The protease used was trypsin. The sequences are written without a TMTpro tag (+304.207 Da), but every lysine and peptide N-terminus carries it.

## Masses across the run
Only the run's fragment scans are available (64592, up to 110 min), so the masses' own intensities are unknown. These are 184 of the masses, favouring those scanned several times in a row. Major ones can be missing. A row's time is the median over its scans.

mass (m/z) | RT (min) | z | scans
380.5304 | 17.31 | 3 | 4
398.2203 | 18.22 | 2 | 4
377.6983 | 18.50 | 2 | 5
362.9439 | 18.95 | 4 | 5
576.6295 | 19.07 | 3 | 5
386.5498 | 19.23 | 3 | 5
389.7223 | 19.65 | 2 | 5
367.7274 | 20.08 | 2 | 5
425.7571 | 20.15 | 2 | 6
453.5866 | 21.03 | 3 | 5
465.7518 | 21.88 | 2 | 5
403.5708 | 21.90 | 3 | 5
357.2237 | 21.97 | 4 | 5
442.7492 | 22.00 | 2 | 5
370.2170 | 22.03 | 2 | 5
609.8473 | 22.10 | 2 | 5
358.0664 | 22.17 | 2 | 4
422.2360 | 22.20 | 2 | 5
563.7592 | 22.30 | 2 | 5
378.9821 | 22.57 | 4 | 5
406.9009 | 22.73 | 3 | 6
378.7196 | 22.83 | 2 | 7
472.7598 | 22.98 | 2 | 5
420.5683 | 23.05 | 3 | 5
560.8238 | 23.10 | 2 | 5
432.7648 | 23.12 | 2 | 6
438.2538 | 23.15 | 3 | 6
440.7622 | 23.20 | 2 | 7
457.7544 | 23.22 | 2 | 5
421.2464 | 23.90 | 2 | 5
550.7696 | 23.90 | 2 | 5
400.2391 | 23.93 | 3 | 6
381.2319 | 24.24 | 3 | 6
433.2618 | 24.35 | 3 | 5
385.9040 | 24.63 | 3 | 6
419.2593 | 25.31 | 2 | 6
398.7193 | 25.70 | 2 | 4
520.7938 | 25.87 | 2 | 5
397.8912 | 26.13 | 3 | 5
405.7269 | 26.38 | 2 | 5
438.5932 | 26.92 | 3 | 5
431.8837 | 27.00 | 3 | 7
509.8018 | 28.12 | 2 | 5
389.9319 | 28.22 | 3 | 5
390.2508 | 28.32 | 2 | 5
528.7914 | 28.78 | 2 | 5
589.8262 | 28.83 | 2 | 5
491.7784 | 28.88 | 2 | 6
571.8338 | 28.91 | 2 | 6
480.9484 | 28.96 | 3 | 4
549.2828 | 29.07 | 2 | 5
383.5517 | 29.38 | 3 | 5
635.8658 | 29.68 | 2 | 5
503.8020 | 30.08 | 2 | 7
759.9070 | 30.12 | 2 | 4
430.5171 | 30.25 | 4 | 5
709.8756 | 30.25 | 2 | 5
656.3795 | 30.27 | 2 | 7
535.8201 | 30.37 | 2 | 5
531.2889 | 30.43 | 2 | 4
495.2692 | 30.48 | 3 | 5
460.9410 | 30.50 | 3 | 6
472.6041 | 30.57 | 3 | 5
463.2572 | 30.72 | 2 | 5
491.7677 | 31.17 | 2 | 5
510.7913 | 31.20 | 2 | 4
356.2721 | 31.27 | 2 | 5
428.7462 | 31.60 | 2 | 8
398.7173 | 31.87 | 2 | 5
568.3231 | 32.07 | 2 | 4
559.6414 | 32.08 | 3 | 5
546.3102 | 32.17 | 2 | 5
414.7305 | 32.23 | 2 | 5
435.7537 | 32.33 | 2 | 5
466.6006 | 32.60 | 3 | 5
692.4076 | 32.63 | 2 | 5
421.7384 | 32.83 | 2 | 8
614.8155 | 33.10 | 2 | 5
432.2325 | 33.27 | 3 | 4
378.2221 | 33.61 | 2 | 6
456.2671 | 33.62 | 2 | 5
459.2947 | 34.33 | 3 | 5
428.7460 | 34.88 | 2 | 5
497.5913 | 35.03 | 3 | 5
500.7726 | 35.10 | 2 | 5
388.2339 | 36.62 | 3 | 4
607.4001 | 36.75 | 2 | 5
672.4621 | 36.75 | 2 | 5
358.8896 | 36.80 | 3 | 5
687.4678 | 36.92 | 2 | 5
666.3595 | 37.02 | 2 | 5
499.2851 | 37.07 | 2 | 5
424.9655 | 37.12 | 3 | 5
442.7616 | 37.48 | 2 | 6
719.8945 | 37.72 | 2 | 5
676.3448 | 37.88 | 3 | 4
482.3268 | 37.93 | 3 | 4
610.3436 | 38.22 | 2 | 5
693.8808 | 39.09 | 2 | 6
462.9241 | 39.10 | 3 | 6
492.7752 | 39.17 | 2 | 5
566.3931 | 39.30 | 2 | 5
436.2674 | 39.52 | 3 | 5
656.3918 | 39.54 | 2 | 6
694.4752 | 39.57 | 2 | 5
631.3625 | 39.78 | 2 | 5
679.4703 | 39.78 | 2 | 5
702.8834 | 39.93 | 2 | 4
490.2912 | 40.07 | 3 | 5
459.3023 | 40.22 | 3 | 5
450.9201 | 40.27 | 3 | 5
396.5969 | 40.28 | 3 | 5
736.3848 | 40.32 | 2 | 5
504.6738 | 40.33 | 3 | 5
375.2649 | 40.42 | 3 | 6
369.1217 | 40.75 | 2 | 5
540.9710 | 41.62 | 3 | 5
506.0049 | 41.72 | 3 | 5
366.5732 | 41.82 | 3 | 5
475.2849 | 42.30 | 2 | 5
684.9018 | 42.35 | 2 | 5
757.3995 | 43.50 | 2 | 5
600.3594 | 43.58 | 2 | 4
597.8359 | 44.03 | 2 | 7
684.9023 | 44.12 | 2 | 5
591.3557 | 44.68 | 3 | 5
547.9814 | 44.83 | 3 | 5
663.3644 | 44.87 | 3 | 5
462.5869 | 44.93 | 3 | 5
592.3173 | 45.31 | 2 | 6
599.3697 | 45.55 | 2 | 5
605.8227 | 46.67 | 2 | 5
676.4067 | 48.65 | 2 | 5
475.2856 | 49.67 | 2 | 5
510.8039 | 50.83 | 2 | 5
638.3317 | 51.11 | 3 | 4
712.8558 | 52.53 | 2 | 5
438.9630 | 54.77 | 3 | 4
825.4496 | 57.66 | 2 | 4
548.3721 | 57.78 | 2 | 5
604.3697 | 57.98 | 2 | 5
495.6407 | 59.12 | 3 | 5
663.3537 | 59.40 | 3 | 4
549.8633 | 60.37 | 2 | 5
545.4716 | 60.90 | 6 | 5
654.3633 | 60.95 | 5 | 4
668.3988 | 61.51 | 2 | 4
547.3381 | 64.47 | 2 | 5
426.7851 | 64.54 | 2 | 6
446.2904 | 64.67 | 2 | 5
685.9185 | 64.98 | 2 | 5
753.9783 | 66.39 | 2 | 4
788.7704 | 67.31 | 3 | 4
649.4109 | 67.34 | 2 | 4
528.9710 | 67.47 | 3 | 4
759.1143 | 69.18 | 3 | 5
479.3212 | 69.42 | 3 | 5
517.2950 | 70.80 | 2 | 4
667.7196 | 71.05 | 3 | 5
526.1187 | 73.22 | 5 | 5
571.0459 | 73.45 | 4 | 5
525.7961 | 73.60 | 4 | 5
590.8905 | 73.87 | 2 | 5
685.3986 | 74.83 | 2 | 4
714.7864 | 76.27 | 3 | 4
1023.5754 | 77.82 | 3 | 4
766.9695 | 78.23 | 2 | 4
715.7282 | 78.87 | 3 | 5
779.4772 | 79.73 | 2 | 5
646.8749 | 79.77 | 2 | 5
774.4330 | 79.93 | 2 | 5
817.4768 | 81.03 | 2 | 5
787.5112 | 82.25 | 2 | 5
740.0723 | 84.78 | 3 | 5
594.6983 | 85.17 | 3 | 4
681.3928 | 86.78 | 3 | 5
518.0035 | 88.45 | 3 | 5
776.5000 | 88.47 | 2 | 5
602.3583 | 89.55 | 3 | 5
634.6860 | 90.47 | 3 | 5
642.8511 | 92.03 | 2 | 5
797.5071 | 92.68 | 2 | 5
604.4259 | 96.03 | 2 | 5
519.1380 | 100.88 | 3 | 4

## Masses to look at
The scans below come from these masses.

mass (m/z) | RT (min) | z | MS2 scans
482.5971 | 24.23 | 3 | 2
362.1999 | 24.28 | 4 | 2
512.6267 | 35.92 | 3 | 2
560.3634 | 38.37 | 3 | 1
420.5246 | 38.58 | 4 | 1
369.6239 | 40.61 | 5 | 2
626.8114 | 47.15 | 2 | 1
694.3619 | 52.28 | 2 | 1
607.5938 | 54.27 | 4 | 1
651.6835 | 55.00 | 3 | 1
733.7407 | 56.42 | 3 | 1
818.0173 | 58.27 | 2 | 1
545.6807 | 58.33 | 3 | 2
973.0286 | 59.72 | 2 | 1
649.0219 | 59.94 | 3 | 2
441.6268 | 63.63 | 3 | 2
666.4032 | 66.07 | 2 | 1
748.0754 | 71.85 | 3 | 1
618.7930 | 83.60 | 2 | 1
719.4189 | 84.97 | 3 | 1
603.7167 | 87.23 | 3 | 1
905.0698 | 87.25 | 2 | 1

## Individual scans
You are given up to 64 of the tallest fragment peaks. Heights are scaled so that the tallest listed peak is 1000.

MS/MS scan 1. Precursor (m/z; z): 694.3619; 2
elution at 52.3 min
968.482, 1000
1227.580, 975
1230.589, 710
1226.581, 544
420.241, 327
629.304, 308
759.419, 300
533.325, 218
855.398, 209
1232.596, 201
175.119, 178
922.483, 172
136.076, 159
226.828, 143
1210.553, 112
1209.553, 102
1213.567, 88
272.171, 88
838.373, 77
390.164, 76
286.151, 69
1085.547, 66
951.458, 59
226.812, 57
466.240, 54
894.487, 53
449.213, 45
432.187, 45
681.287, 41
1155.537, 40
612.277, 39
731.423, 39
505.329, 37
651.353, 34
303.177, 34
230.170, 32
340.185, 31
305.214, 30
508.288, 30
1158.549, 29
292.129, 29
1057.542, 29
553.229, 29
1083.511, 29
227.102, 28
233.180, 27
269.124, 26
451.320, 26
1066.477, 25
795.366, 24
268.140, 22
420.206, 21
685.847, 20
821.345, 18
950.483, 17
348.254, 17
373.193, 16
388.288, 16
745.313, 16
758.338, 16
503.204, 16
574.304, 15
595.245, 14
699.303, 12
Peptide candidates:
- DLPEYYQR 99%
Identified fragments: 968.482: y7, 420.241: b1, 629.304: y4, 759.419: b4, 533.325: b2, 855.398: y6, 175.119: y1, 922.483: b5, 136.076: Imm-Y, 838.373: y6-NH3, 390.164: int. PEY, 286.151: y2-NH3, 1085.547: b6, 951.458: y7-NH3, 466.240: y3, 894.487: a5, 449.213: y3-NH3, 681.287: int. PEYYQ, 612.277: y4-NH3, 731.423: a4, 505.329: a2, 303.177: y2, 340.185: int. LPE, 305.214: tag ion, 292.129: int. YQ, 553.229: int. PEYY, 227.102: int. PE, 685.847: precursor-NH3 2+

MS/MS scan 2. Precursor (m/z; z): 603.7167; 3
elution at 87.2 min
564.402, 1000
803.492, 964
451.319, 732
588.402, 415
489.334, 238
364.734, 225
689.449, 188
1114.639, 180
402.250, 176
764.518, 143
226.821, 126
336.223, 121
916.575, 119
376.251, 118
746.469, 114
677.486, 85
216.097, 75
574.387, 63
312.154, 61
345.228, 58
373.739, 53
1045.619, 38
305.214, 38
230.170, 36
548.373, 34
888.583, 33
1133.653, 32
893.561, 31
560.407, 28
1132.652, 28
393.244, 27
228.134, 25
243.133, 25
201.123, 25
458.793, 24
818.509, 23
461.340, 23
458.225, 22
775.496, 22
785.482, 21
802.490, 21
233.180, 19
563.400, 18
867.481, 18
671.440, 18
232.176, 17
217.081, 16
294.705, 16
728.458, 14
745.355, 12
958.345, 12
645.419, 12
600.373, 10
Peptide candidates:
- ALVTGGLESILK 75%
- ALVTGGLESLLK 25%
Mass alone cannot separate the I and L versions.
Identified fragments (top candidate): 564.402: y2, 803.492: b6, 451.319: y1, 588.402: b3, 489.334: b2, 689.449: b4, 1114.639: b9-H2O, 764.518: y4, 916.575: b7, 376.251: b1, 746.469: b5, 677.486: y3, 216.097: int. TGG, 1045.619: b8, 305.214: tag ion, 888.583: a7, 1133.653: b9 isotope, 893.561: y5, 560.407: a3, 1132.652: b9, 228.134: int. GGL, 243.133: int. LE, 201.123: int. VT, 461.340: a2, 775.496: a6, 785.482: b6-H2O, 671.440: b4-H2O, 217.081: int. ES, 728.458: b5-H2O

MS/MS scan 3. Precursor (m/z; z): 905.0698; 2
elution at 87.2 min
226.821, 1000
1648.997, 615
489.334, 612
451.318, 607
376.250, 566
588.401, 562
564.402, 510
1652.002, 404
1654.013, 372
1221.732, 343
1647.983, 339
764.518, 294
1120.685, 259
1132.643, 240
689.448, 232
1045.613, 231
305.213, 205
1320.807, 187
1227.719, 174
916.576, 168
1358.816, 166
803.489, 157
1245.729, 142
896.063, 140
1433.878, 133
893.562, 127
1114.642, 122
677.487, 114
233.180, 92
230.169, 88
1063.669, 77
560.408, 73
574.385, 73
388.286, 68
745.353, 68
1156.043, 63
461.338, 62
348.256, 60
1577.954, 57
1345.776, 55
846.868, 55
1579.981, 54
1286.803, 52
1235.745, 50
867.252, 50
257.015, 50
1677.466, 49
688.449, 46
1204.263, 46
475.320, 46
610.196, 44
Peptide candidates:
- ALVTGGLESILK 75%
- ALVTGGLESLLK 25%
Mass alone cannot separate the I and L versions.
Identified fragments (top candidate): 489.334: b2, 451.318: y1, 376.250: b1, 588.401: b3, 564.402: y2, 1221.732: y9, 764.518: y4, 1120.685: y8, 1132.643: b9, 689.448: b4, 1045.613: b8, 305.213: tag ion, 1320.807: y10, 1227.719: b10-H2O, 916.576: b7, 1358.816: b11, 803.489: b6, 1245.729: b10, 896.063: precursor-H2O 2+, 1433.878: y11, 893.562: y5, 1114.642: b9-H2O, 677.487: y3, 1063.669: y7, 560.408: a3, 461.338: a2, 348.256: a1

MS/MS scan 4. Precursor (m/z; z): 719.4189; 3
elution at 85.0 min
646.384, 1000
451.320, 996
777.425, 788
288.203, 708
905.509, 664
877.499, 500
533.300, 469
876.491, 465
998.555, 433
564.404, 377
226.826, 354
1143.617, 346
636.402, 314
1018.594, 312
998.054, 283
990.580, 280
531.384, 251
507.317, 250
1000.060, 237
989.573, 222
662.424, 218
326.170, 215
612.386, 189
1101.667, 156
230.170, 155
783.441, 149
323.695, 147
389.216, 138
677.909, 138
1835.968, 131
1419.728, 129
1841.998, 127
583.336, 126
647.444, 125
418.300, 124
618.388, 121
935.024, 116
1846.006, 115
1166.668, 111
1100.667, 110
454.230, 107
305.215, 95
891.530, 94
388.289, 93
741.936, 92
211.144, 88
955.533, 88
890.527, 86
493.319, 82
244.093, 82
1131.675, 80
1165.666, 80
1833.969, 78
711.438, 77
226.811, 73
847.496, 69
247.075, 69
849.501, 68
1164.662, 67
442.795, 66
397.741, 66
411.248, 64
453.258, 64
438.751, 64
Peptide candidates:
- KFEPLMQTLGDLR 90%
Identified fragments: 288.203: y2, 1143.617: y10, 507.317: b3 2+, 612.386: b5 2+, 677.909: b6 2+, 1419.728: y12, 935.024: b11 2+, 305.215: tag ion, 741.936: b7 2+, 442.795: b2 2+
Likely interfering peptide: LIMDQIILQM(ox)GQK, charge 3, m/z 719.09; its peaks: 451.320: y1, 531.384: b2, 636.402: y3, 662.424: b3, 905.509: b5, 1018.594: b6, 1131.675: b7

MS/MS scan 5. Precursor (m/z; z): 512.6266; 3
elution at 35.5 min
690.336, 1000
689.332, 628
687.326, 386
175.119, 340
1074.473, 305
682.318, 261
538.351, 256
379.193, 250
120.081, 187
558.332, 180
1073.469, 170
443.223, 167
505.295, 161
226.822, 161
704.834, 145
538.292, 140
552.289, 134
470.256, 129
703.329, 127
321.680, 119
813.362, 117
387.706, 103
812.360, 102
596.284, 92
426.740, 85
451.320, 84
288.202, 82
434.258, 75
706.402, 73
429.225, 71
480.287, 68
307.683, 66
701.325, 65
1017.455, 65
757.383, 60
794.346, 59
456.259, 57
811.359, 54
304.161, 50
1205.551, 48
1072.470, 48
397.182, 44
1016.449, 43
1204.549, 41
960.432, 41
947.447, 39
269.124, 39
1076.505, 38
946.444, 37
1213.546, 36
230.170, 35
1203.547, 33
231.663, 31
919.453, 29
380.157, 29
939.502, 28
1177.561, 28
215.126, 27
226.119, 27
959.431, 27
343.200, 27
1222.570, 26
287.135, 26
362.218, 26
Peptide candidates:
- EAHDQISK 99%
Identified fragments: 538.351: y2, 379.193: b4 2+, 443.223: b5 2+, 505.295: b2, 321.680: b3 2+, 451.320: y1, 434.258: b1, 757.383: b4

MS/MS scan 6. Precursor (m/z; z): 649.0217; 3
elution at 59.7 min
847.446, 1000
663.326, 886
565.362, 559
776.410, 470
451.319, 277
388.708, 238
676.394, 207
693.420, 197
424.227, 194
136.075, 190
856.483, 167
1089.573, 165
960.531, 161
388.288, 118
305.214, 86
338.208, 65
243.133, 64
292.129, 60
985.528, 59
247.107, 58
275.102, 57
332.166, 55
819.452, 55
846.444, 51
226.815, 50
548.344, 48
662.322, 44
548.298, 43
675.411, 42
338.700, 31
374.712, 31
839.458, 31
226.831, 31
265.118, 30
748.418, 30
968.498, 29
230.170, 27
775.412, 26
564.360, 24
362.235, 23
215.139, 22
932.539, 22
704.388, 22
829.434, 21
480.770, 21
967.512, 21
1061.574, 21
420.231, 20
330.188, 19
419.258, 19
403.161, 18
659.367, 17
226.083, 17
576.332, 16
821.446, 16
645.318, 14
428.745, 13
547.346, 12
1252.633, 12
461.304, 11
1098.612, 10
Peptide candidates:
- GGEDLALEYQNK 99%
Identified fragments: 847.446: b6, 663.326: b4, 565.362: y2, 776.410: b5, 451.319: y1, 676.394: y3-NH3, 693.420: y3, 136.075: Imm-Y, 856.483: y4, 1089.573: b8, 960.531: b7, 305.214: tag ion, 243.133: int. LE, 292.129: int. YQ, 985.528: y5, 819.452: a6, 548.298: b3, 675.411: y3-H2O, 338.700: y3-NH3 2+, 839.458: y4-NH3, 748.418: a5, 968.498: y5-NH3, 362.235: b1, 215.139: int. LE-CO, 932.539: a7, 829.434: b6-H2O, 967.512: y5-H2O, 1061.574: a8, 420.231: y4-NH3 2+, 419.258: b2, 645.318: b4-H2O, 428.745: y4 2+, 1252.633: b9, 1098.612: y6

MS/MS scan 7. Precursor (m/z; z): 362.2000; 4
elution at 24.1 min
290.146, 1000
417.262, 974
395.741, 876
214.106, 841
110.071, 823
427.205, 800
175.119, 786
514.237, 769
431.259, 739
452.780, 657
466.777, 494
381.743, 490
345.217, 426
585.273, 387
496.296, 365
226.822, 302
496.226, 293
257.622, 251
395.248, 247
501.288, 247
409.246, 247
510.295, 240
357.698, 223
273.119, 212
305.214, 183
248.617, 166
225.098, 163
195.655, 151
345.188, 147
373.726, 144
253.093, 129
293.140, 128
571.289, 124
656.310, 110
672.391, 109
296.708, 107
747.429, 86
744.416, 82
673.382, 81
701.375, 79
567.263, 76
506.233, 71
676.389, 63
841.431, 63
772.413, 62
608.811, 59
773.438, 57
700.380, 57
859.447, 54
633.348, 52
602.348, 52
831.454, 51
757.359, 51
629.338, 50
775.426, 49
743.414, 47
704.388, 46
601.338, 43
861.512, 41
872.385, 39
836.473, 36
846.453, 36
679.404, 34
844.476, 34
Peptide candidates:
- IRDTAASHDR 99%
Identified fragments: 290.146: y2, 395.741: b4 2+, 214.106: y3 2+, 110.071: Imm-H, 427.205: y3, 175.119: y1, 514.237: y4, 431.259: b5 2+, 466.777: b6 2+, 345.217: b3 2+, 585.273: y5, 496.226: y4-H2O, 257.622: y4 2+, 501.288: b7-H2O 2+, 510.295: b7 2+, 357.698: precursor-H2O 4+, 273.119: y2-NH3, 305.214: tag ion, 248.617: y4-H2O 2+, 225.098: int. SH, 253.093: int. HD, 293.140: y5 2+, 656.310: y6, 567.263: y5-H2O, 506.233: y9-NH3 2+, 757.359: y7, 861.512: b5, 872.385: y8, 844.476: b5-NH3

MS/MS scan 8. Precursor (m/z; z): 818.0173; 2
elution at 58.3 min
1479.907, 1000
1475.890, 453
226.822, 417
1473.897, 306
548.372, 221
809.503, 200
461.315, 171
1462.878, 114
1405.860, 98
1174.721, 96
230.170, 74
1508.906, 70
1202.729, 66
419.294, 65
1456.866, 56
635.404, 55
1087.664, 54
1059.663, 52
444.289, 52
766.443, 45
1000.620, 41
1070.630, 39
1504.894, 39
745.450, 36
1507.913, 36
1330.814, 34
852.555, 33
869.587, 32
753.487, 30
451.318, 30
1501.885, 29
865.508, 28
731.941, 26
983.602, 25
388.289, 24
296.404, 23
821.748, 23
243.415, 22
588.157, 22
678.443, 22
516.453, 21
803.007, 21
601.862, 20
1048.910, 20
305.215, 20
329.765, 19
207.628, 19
Peptide candidates:
- RPLVVMSPK 99%
Identified fragments: 548.372: y2, 809.503: precursor-NH3 2+, 461.315: b1, 1174.721: y8, 635.404: y3, 1087.664: b7, 1059.663: y7-H2O, 766.443: y4, 1000.620: b6, 1070.630: b7-NH3, 852.555: b5-NH3, 869.587: b5, 753.487: b4-NH3, 451.318: y1, 865.508: y5, 983.602: b6-NH3, 305.215: tag ion

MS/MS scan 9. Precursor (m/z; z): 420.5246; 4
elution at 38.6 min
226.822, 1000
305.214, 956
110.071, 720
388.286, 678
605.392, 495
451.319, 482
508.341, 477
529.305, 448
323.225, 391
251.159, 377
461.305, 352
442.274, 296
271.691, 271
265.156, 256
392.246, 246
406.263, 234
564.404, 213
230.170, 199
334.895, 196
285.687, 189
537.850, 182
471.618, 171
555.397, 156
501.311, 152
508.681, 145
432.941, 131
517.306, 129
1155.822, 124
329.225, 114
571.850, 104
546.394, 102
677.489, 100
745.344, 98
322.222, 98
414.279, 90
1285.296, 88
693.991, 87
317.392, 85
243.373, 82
Peptide candidates:
- SHLKPGK 99%
Identified fragments: 305.214: tag ion, 110.071: Imm-H, 605.392: y3, 451.319: y1, 508.341: y2, 529.305: b2, 265.156: b2 2+, 392.246: b1, 537.850: b4 2+, 501.311: a2

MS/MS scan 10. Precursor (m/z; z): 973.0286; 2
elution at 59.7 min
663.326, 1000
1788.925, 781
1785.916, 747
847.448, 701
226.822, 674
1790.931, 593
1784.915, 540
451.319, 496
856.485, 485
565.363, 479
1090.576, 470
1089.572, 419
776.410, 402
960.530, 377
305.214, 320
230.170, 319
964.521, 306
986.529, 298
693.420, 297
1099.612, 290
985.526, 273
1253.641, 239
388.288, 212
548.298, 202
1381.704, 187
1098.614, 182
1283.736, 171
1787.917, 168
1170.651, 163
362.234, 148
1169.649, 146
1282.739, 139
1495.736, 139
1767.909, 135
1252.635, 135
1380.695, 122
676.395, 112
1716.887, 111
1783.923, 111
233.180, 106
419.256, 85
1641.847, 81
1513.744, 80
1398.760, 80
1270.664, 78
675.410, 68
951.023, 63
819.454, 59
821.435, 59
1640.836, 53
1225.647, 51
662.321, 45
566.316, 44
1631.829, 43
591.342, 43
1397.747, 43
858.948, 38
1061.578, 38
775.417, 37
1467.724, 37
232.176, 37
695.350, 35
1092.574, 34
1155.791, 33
Same neutral mass as scan 6, at another charge and at about the same time. Recurring here: that scan's b8, b9, y1, y2, y3, y4, y5 and y6.
Peptide candidates:
- GGEDLALEYQNK 99%
Identified fragments: 663.326: b4, 847.448: b6, 451.319: y1, 856.485: y4, 565.363: y2, 1090.576: b8 isotope, 1089.572: b8, 776.410: b5, 960.530: b7, 305.214: tag ion, 964.521: precursor-NH3 2+, 986.529: y5 isotope, 693.420: y3, 985.526: y5, 548.298: b3, 1381.704: b10 isotope, 1098.614: y6, 1283.736: y8 isotope, 1170.651: y7 isotope, 362.234: b1, 1169.649: y7, 1282.739: y8, 1252.635: b9, 1380.695: b10, 676.395: y3-NH3, 419.256: b2, 675.410: y3-H2O, 819.454: a6, 1397.747: y9, 1061.578: a8

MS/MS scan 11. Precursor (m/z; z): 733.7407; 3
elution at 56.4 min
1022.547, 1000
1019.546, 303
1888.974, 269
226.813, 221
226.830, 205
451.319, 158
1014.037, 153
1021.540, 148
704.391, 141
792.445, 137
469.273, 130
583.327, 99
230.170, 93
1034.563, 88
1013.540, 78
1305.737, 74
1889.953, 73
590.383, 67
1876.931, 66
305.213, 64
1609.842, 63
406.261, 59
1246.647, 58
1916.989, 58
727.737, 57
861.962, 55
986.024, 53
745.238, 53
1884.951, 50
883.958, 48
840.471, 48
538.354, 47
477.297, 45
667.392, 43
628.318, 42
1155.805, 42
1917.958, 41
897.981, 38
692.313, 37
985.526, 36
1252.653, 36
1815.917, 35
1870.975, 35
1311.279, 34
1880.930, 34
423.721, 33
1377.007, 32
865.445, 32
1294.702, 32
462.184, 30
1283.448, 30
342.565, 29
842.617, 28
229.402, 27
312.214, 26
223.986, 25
Peptide candidates:
- TAISDLEVENRESK 99%
Identified fragments: 451.319: y1, 704.391: y9 2+, 792.445: b5, 469.273: y5 2+, 583.327: y7 2+, 1034.563: b7, 590.383: b3, 305.213: tag ion, 1609.842: y11, 406.261: b1, 727.737: precursor-H2O 3+, 861.962: y12 2+, 538.354: y2, 477.297: b2, 667.392: y3, 1294.702: y8

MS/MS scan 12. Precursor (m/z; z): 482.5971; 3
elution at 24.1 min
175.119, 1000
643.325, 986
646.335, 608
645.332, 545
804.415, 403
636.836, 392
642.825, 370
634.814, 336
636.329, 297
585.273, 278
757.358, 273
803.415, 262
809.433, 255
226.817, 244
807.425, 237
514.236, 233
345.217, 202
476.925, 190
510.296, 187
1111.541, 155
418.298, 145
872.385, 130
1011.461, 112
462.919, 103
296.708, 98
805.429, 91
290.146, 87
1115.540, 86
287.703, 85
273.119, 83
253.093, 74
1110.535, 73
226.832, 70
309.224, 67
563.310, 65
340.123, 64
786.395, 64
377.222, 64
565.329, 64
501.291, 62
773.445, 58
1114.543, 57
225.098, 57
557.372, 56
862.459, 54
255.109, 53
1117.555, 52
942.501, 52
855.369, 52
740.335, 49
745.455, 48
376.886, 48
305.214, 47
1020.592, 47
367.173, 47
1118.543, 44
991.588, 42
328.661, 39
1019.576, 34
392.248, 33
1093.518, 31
The same neutral mass as scan 7, at another charge and at about the same time. Shared peaks include scan 7's b3 2+, b7 2+, y1, y2, y4, y5, y7 and y8.
Peptide candidates:
- IRDTAASHDR 99%
Identified fragments: 175.119: y1, 585.273: y5, 757.358: y7, 514.236: y4, 345.217: b3 2+, 476.925: precursor-NH3 3+, 510.296: b7 2+, 418.298: b1, 872.385: y8, 1011.461: y9-NH3, 290.146: y2, 287.703: b2 2+, 273.119: y2-NH3, 340.123: int. SHD, 501.291: b7-H2O 2+, 773.445: b4-NH3, 557.372: b2-NH3, 740.335: y7-NH3, 305.214: tag ion, 367.173: int. AASH, 991.588: a7, 328.661: y6 2+, 1019.576: b7

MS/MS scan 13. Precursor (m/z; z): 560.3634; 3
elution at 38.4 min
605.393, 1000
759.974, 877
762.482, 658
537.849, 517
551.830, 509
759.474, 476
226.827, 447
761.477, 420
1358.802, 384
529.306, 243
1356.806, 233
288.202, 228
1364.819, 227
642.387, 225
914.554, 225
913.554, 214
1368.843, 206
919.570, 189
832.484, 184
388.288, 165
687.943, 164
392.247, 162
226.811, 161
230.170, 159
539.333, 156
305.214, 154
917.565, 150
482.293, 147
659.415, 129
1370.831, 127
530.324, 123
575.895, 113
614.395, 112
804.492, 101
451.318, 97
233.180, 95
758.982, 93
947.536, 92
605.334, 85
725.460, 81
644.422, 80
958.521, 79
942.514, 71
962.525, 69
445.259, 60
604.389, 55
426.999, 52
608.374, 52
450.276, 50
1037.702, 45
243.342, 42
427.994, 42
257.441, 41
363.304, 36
Same neutral mass as scan 9, at another charge and at about the same time. The peaks in common include that scan's b1, b2, b4 2+, y1 and y3.
Peptide candidates:
- SHLKPGK 99%
Identified fragments: 605.393: y3, 537.849: b4 2+, 529.306: b2, 642.387: b3, 392.247: b1, 305.214: tag ion, 575.895: y5 2+, 614.395: a3, 451.318: y1, 644.422: y6 2+, 1037.702: y4

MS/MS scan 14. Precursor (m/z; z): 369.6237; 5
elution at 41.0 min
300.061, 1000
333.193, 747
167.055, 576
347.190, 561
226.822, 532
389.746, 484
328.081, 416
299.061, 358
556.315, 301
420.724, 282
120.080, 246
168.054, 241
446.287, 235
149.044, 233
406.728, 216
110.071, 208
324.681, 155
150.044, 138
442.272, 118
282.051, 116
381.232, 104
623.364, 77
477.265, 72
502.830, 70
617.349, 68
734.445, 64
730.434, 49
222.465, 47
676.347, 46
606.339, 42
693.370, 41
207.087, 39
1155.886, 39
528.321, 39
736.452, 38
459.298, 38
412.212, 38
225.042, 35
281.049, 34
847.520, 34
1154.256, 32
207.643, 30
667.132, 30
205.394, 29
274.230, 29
Peptide candidates:
- HNHFLLNGKR 99%
Identified fragments: 347.190: b3 2+, 389.746: y4 2+, 556.315: b2, 420.724: b4 2+, 120.080: Imm-F, 446.287: y5 2+, 110.071: Imm-H, 442.272: b1, 381.232: y4-NH3 2+, 477.265: b5 2+, 502.830: y6 2+, 676.347: b3-NH3, 693.370: b3, 528.321: a2, 412.212: b4-NH3 2+

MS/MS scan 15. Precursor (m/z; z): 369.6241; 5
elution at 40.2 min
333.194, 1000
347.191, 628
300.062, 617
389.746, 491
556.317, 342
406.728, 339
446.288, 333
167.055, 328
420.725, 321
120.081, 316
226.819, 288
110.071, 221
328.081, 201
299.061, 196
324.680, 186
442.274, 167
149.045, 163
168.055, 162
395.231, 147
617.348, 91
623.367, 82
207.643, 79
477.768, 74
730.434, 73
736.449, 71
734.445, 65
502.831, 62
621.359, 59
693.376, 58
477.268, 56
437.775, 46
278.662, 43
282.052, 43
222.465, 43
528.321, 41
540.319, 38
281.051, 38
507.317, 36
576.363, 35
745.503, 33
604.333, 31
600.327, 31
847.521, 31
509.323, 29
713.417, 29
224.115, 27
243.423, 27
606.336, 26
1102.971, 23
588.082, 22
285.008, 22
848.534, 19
The same precursor as scan 14. The peaks in common include scan 14's b2, b3, b3 2+, b4 2+, b5 2+, y4 2+, y5 2+ and y6 2+.
Peptide candidates:
- HNHFLLNGKR 99%
Identified fragments: 347.191: b3 2+, 389.746: y4 2+, 556.317: b2, 446.288: y5 2+, 420.725: b4 2+, 120.081: Imm-F, 110.071: Imm-H, 442.274: b1, 502.831: y6 2+, 693.376: b3, 477.268: b5 2+, 437.775: y5-NH3 2+, 278.662: b2 2+, 528.321: a2, 576.363: y7 2+

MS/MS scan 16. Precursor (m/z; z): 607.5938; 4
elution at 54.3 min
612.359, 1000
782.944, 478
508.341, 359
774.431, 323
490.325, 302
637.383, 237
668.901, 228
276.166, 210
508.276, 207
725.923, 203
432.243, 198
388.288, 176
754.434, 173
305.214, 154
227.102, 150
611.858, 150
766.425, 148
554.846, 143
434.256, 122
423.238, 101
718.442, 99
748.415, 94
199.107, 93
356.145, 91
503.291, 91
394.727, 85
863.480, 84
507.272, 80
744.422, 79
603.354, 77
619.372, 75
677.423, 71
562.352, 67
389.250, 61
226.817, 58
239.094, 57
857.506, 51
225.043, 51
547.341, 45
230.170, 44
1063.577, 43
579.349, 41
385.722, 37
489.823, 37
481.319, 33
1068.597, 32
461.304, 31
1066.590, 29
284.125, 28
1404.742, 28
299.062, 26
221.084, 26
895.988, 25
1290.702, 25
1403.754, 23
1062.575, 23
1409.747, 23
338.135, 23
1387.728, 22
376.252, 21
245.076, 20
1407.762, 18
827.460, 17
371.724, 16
Peptide candidates:
- ELKEDINGGPEEKG 99%
Identified fragments: 612.359: b5 2+, 782.944: b9 2+, 508.341: y2, 774.431: b9-NH3 2+, 490.325: b3 2+, 637.383: y3, 668.901: b6 2+, 725.923: b7 2+, 432.243: y5 2+, 754.434: b8 2+, 305.214: tag ion, 227.102: int. PE, 766.425: y4, 554.846: b4 2+, 434.256: b1, 423.238: y5-H2O 2+, 748.415: y4-H2O, 199.107: int. PE-CO, 356.145: int. PEE, 863.480: y5, 603.354: b5-H2O 2+, 619.372: y3-H2O, 562.352: int. KE, 547.341: b2, 481.319: b3-H2O 2+, 284.125: int. GPE, 895.988: b11 2+, 338.135: int. PEE-H2O, 245.076: int. ED

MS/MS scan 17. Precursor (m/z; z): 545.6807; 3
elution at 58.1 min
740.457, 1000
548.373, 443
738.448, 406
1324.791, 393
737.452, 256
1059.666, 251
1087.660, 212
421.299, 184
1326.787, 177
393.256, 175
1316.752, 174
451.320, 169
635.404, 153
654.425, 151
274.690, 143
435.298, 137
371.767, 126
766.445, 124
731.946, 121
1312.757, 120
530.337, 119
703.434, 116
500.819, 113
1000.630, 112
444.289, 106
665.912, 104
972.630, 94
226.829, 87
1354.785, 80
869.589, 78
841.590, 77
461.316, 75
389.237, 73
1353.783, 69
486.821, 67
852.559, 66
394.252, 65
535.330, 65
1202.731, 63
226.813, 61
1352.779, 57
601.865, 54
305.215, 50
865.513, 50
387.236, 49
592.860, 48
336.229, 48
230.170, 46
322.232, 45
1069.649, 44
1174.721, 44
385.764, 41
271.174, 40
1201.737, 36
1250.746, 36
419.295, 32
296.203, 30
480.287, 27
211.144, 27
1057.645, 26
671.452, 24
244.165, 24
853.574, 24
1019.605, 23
Same neutral mass as scan 8, in a different charge state and at about the same time. Shared peaks include that scan's b6, b7, y1, y2, y3, y4, y5 and y8.
Peptide candidates:
- RPLVVMSPK 99%
Identified fragments: 548.373: y2, 1059.666: a7, 1087.660: b7, 451.320: y1, 635.404: y3, 654.425: b3-NH3, 274.690: y2 2+, 435.298: b5 2+, 766.445: y4, 530.337: y7-H2O 2+, 500.819: b6 2+, 1000.630: b6, 972.630: a6, 869.589: b5, 841.590: a5, 461.316: b1, 852.559: b5-NH3, 535.330: b7-H2O 2+, 305.215: tag ion, 865.513: y5, 592.860: b8 2+, 336.229: b3 2+, 1069.649: b7-H2O, 1174.721: y8, 385.764: b4 2+, 271.174: b2-NH3 2+, 671.452: b3

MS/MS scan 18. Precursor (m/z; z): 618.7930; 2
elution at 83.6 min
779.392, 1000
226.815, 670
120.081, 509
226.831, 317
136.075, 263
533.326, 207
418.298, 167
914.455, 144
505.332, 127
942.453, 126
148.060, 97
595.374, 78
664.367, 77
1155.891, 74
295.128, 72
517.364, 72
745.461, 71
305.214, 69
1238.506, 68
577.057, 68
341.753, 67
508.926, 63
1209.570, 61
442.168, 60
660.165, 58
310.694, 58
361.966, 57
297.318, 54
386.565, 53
Peptide candidates:
- LDMDYFE 95%
Identified fragments: 779.392: b4, 120.081: Imm-F, 136.075: Imm-Y, 533.326: b2, 418.298: b1, 914.455: a5, 505.332: a2, 942.453: b5, 148.060: y1, 664.367: b3, 295.128: y2, 305.214: tag ion

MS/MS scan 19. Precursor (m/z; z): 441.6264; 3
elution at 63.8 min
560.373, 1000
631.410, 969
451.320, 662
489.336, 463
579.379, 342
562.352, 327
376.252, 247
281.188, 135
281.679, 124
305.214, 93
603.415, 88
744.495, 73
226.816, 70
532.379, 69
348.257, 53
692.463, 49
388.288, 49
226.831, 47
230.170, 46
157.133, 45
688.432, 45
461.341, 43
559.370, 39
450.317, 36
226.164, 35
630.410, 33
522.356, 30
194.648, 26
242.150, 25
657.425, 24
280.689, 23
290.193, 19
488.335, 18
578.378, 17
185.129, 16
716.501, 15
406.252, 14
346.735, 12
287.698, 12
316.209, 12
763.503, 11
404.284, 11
Peptide candidates:
- ALAALQK 90%
Identified fragments: 560.373: b3, 631.410: b4, 451.320: y1, 489.336: b2, 579.379: y2, 562.352: y2-NH3, 376.252: b1, 281.679: y2-NH3 2+, 305.214: tag ion, 603.415: a4, 744.495: b5, 532.379: a3, 348.257: a1, 692.463: y3, 157.133: int. LA-CO, 461.341: a2, 226.164: y1 2+, 242.150: int. LQ, 290.193: y2 2+, 185.129: int. LA, 716.501: a5, 346.735: y3 2+, 763.503: y4

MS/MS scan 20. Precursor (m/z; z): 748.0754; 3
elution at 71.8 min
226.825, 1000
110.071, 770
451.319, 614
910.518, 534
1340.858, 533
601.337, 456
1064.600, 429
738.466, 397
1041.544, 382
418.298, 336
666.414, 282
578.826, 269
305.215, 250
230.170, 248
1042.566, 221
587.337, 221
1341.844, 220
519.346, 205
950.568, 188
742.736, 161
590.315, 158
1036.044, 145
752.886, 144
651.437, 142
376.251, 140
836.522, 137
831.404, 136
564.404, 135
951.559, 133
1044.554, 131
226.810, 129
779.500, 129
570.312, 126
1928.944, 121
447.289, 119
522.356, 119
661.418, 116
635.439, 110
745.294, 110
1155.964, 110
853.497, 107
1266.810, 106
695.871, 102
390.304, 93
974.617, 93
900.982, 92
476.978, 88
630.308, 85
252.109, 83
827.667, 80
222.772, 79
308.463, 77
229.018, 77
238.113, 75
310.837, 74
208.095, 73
Peptide candidates:
- ITFLGNNHMGDSSLK 99%
Identified fragments: 110.071: Imm-H, 451.319: y1, 910.518: y6, 601.337: b8 2+, 1064.600: b7, 738.466: y4, 418.298: b1, 666.414: b3, 305.215: tag ion, 519.346: b2, 950.568: b6, 752.886: b11 2+, 651.437: y3, 836.522: b5, 831.404: b13-NH3 2+, 564.404: y2, 779.500: b4, 853.497: y5, 390.304: a1, 252.109: int. NH

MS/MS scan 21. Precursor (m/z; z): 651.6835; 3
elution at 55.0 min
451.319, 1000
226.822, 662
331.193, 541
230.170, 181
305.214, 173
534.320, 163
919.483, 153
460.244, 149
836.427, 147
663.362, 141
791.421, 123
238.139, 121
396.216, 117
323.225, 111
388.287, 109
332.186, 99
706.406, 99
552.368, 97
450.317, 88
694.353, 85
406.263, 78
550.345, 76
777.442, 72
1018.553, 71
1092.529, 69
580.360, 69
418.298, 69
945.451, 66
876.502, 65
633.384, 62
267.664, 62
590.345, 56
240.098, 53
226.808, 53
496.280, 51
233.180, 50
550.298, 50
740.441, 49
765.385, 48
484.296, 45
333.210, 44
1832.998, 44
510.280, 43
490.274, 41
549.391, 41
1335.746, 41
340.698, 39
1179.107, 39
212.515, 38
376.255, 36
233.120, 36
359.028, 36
Peptide candidates:
- TGAEQSVHSDWK 65%
Identified fragments: 451.319: y1, 305.214: tag ion, 534.320: b3, 663.362: b4, 791.421: b5, 406.263: b1, 765.385: y11-H2O 2+

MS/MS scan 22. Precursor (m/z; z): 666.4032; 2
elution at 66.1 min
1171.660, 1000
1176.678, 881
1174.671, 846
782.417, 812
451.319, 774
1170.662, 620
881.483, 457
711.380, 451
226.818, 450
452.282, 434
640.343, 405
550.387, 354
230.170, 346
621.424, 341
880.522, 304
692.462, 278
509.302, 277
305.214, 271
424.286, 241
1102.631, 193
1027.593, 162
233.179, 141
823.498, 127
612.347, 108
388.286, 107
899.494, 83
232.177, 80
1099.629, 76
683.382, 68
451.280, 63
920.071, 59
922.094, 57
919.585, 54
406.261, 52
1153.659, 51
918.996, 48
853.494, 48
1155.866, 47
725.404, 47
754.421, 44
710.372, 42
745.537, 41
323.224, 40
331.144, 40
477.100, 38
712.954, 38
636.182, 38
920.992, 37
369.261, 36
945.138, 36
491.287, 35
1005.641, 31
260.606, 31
Peptide candidates:
- FGMAAVK 99%
Identified fragments: 782.417: b5, 451.319: y1, 881.483: b6, 711.380: b4, 452.282: b1, 640.343: b3, 550.387: y2, 621.424: y3, 880.522: y6, 692.462: y4, 509.302: b2, 305.214: tag ion, 424.286: a1, 823.498: y5, 612.347: a3, 683.382: a4, 853.494: a6, 754.421: a5, 331.144: int. GMAA, 491.287: b2-H2O

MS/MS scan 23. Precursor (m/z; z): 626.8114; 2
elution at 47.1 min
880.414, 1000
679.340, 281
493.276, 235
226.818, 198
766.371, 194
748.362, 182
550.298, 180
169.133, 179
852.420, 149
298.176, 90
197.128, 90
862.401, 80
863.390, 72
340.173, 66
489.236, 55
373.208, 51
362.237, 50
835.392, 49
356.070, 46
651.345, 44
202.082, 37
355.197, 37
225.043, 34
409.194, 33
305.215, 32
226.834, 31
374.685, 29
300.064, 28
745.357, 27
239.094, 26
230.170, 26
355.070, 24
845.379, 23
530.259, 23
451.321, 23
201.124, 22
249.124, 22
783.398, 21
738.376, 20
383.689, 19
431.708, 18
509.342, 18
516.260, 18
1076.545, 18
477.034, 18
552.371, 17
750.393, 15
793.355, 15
Peptide candidates:
- GMGESNPVTG 99%
Identified fragments: 880.414: b6, 679.340: b4, 493.276: b2, 766.371: b5, 748.362: b5-H2O, 550.298: b3, 169.133: int. PV-CO, 852.420: a6, 298.176: int. PVT, 197.128: int. PV, 862.401: b6-H2O, 863.390: b6-NH3, 373.208: y4, 362.237: b1, 651.345: a4, 202.082: int. SN, 355.197: y4-H2O, 305.215: tag ion, 201.124: int. VT, 738.376: a5, 1076.545: b8

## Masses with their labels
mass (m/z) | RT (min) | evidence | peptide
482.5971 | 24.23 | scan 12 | IRDTAASHDR
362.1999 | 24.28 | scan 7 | IRDTAASHDR
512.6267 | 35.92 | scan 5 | EAHDQISK
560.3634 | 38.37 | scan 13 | SHLKPGK
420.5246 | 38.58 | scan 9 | SHLKPGK
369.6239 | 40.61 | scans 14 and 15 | HNHFLLNGKR
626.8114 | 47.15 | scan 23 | GMGESNPVTG
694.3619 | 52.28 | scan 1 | DLPEYYQR
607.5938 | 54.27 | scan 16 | ELKEDINGGPEEKG
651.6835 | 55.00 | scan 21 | TGAEQSVHSDWK (uncertain)
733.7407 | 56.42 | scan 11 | TAISDLEVENRESK
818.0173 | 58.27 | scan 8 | RPLVVMSPK
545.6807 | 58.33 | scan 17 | RPLVVMSPK
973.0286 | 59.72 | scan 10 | GGEDLALEYQNK
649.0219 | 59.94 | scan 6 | GGEDLALEYQNK
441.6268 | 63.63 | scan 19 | ALAALQK
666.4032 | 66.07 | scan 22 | FGMAAVK
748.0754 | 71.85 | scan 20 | ITFLGNNHMGDSSLK
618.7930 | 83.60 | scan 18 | LDMDYFE
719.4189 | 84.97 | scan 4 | KFEPLMQTLGDLR
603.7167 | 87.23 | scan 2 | ALVTGGLESILK (I or L uncertain)
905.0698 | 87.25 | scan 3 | ALVTGGLESILK (I or L uncertain)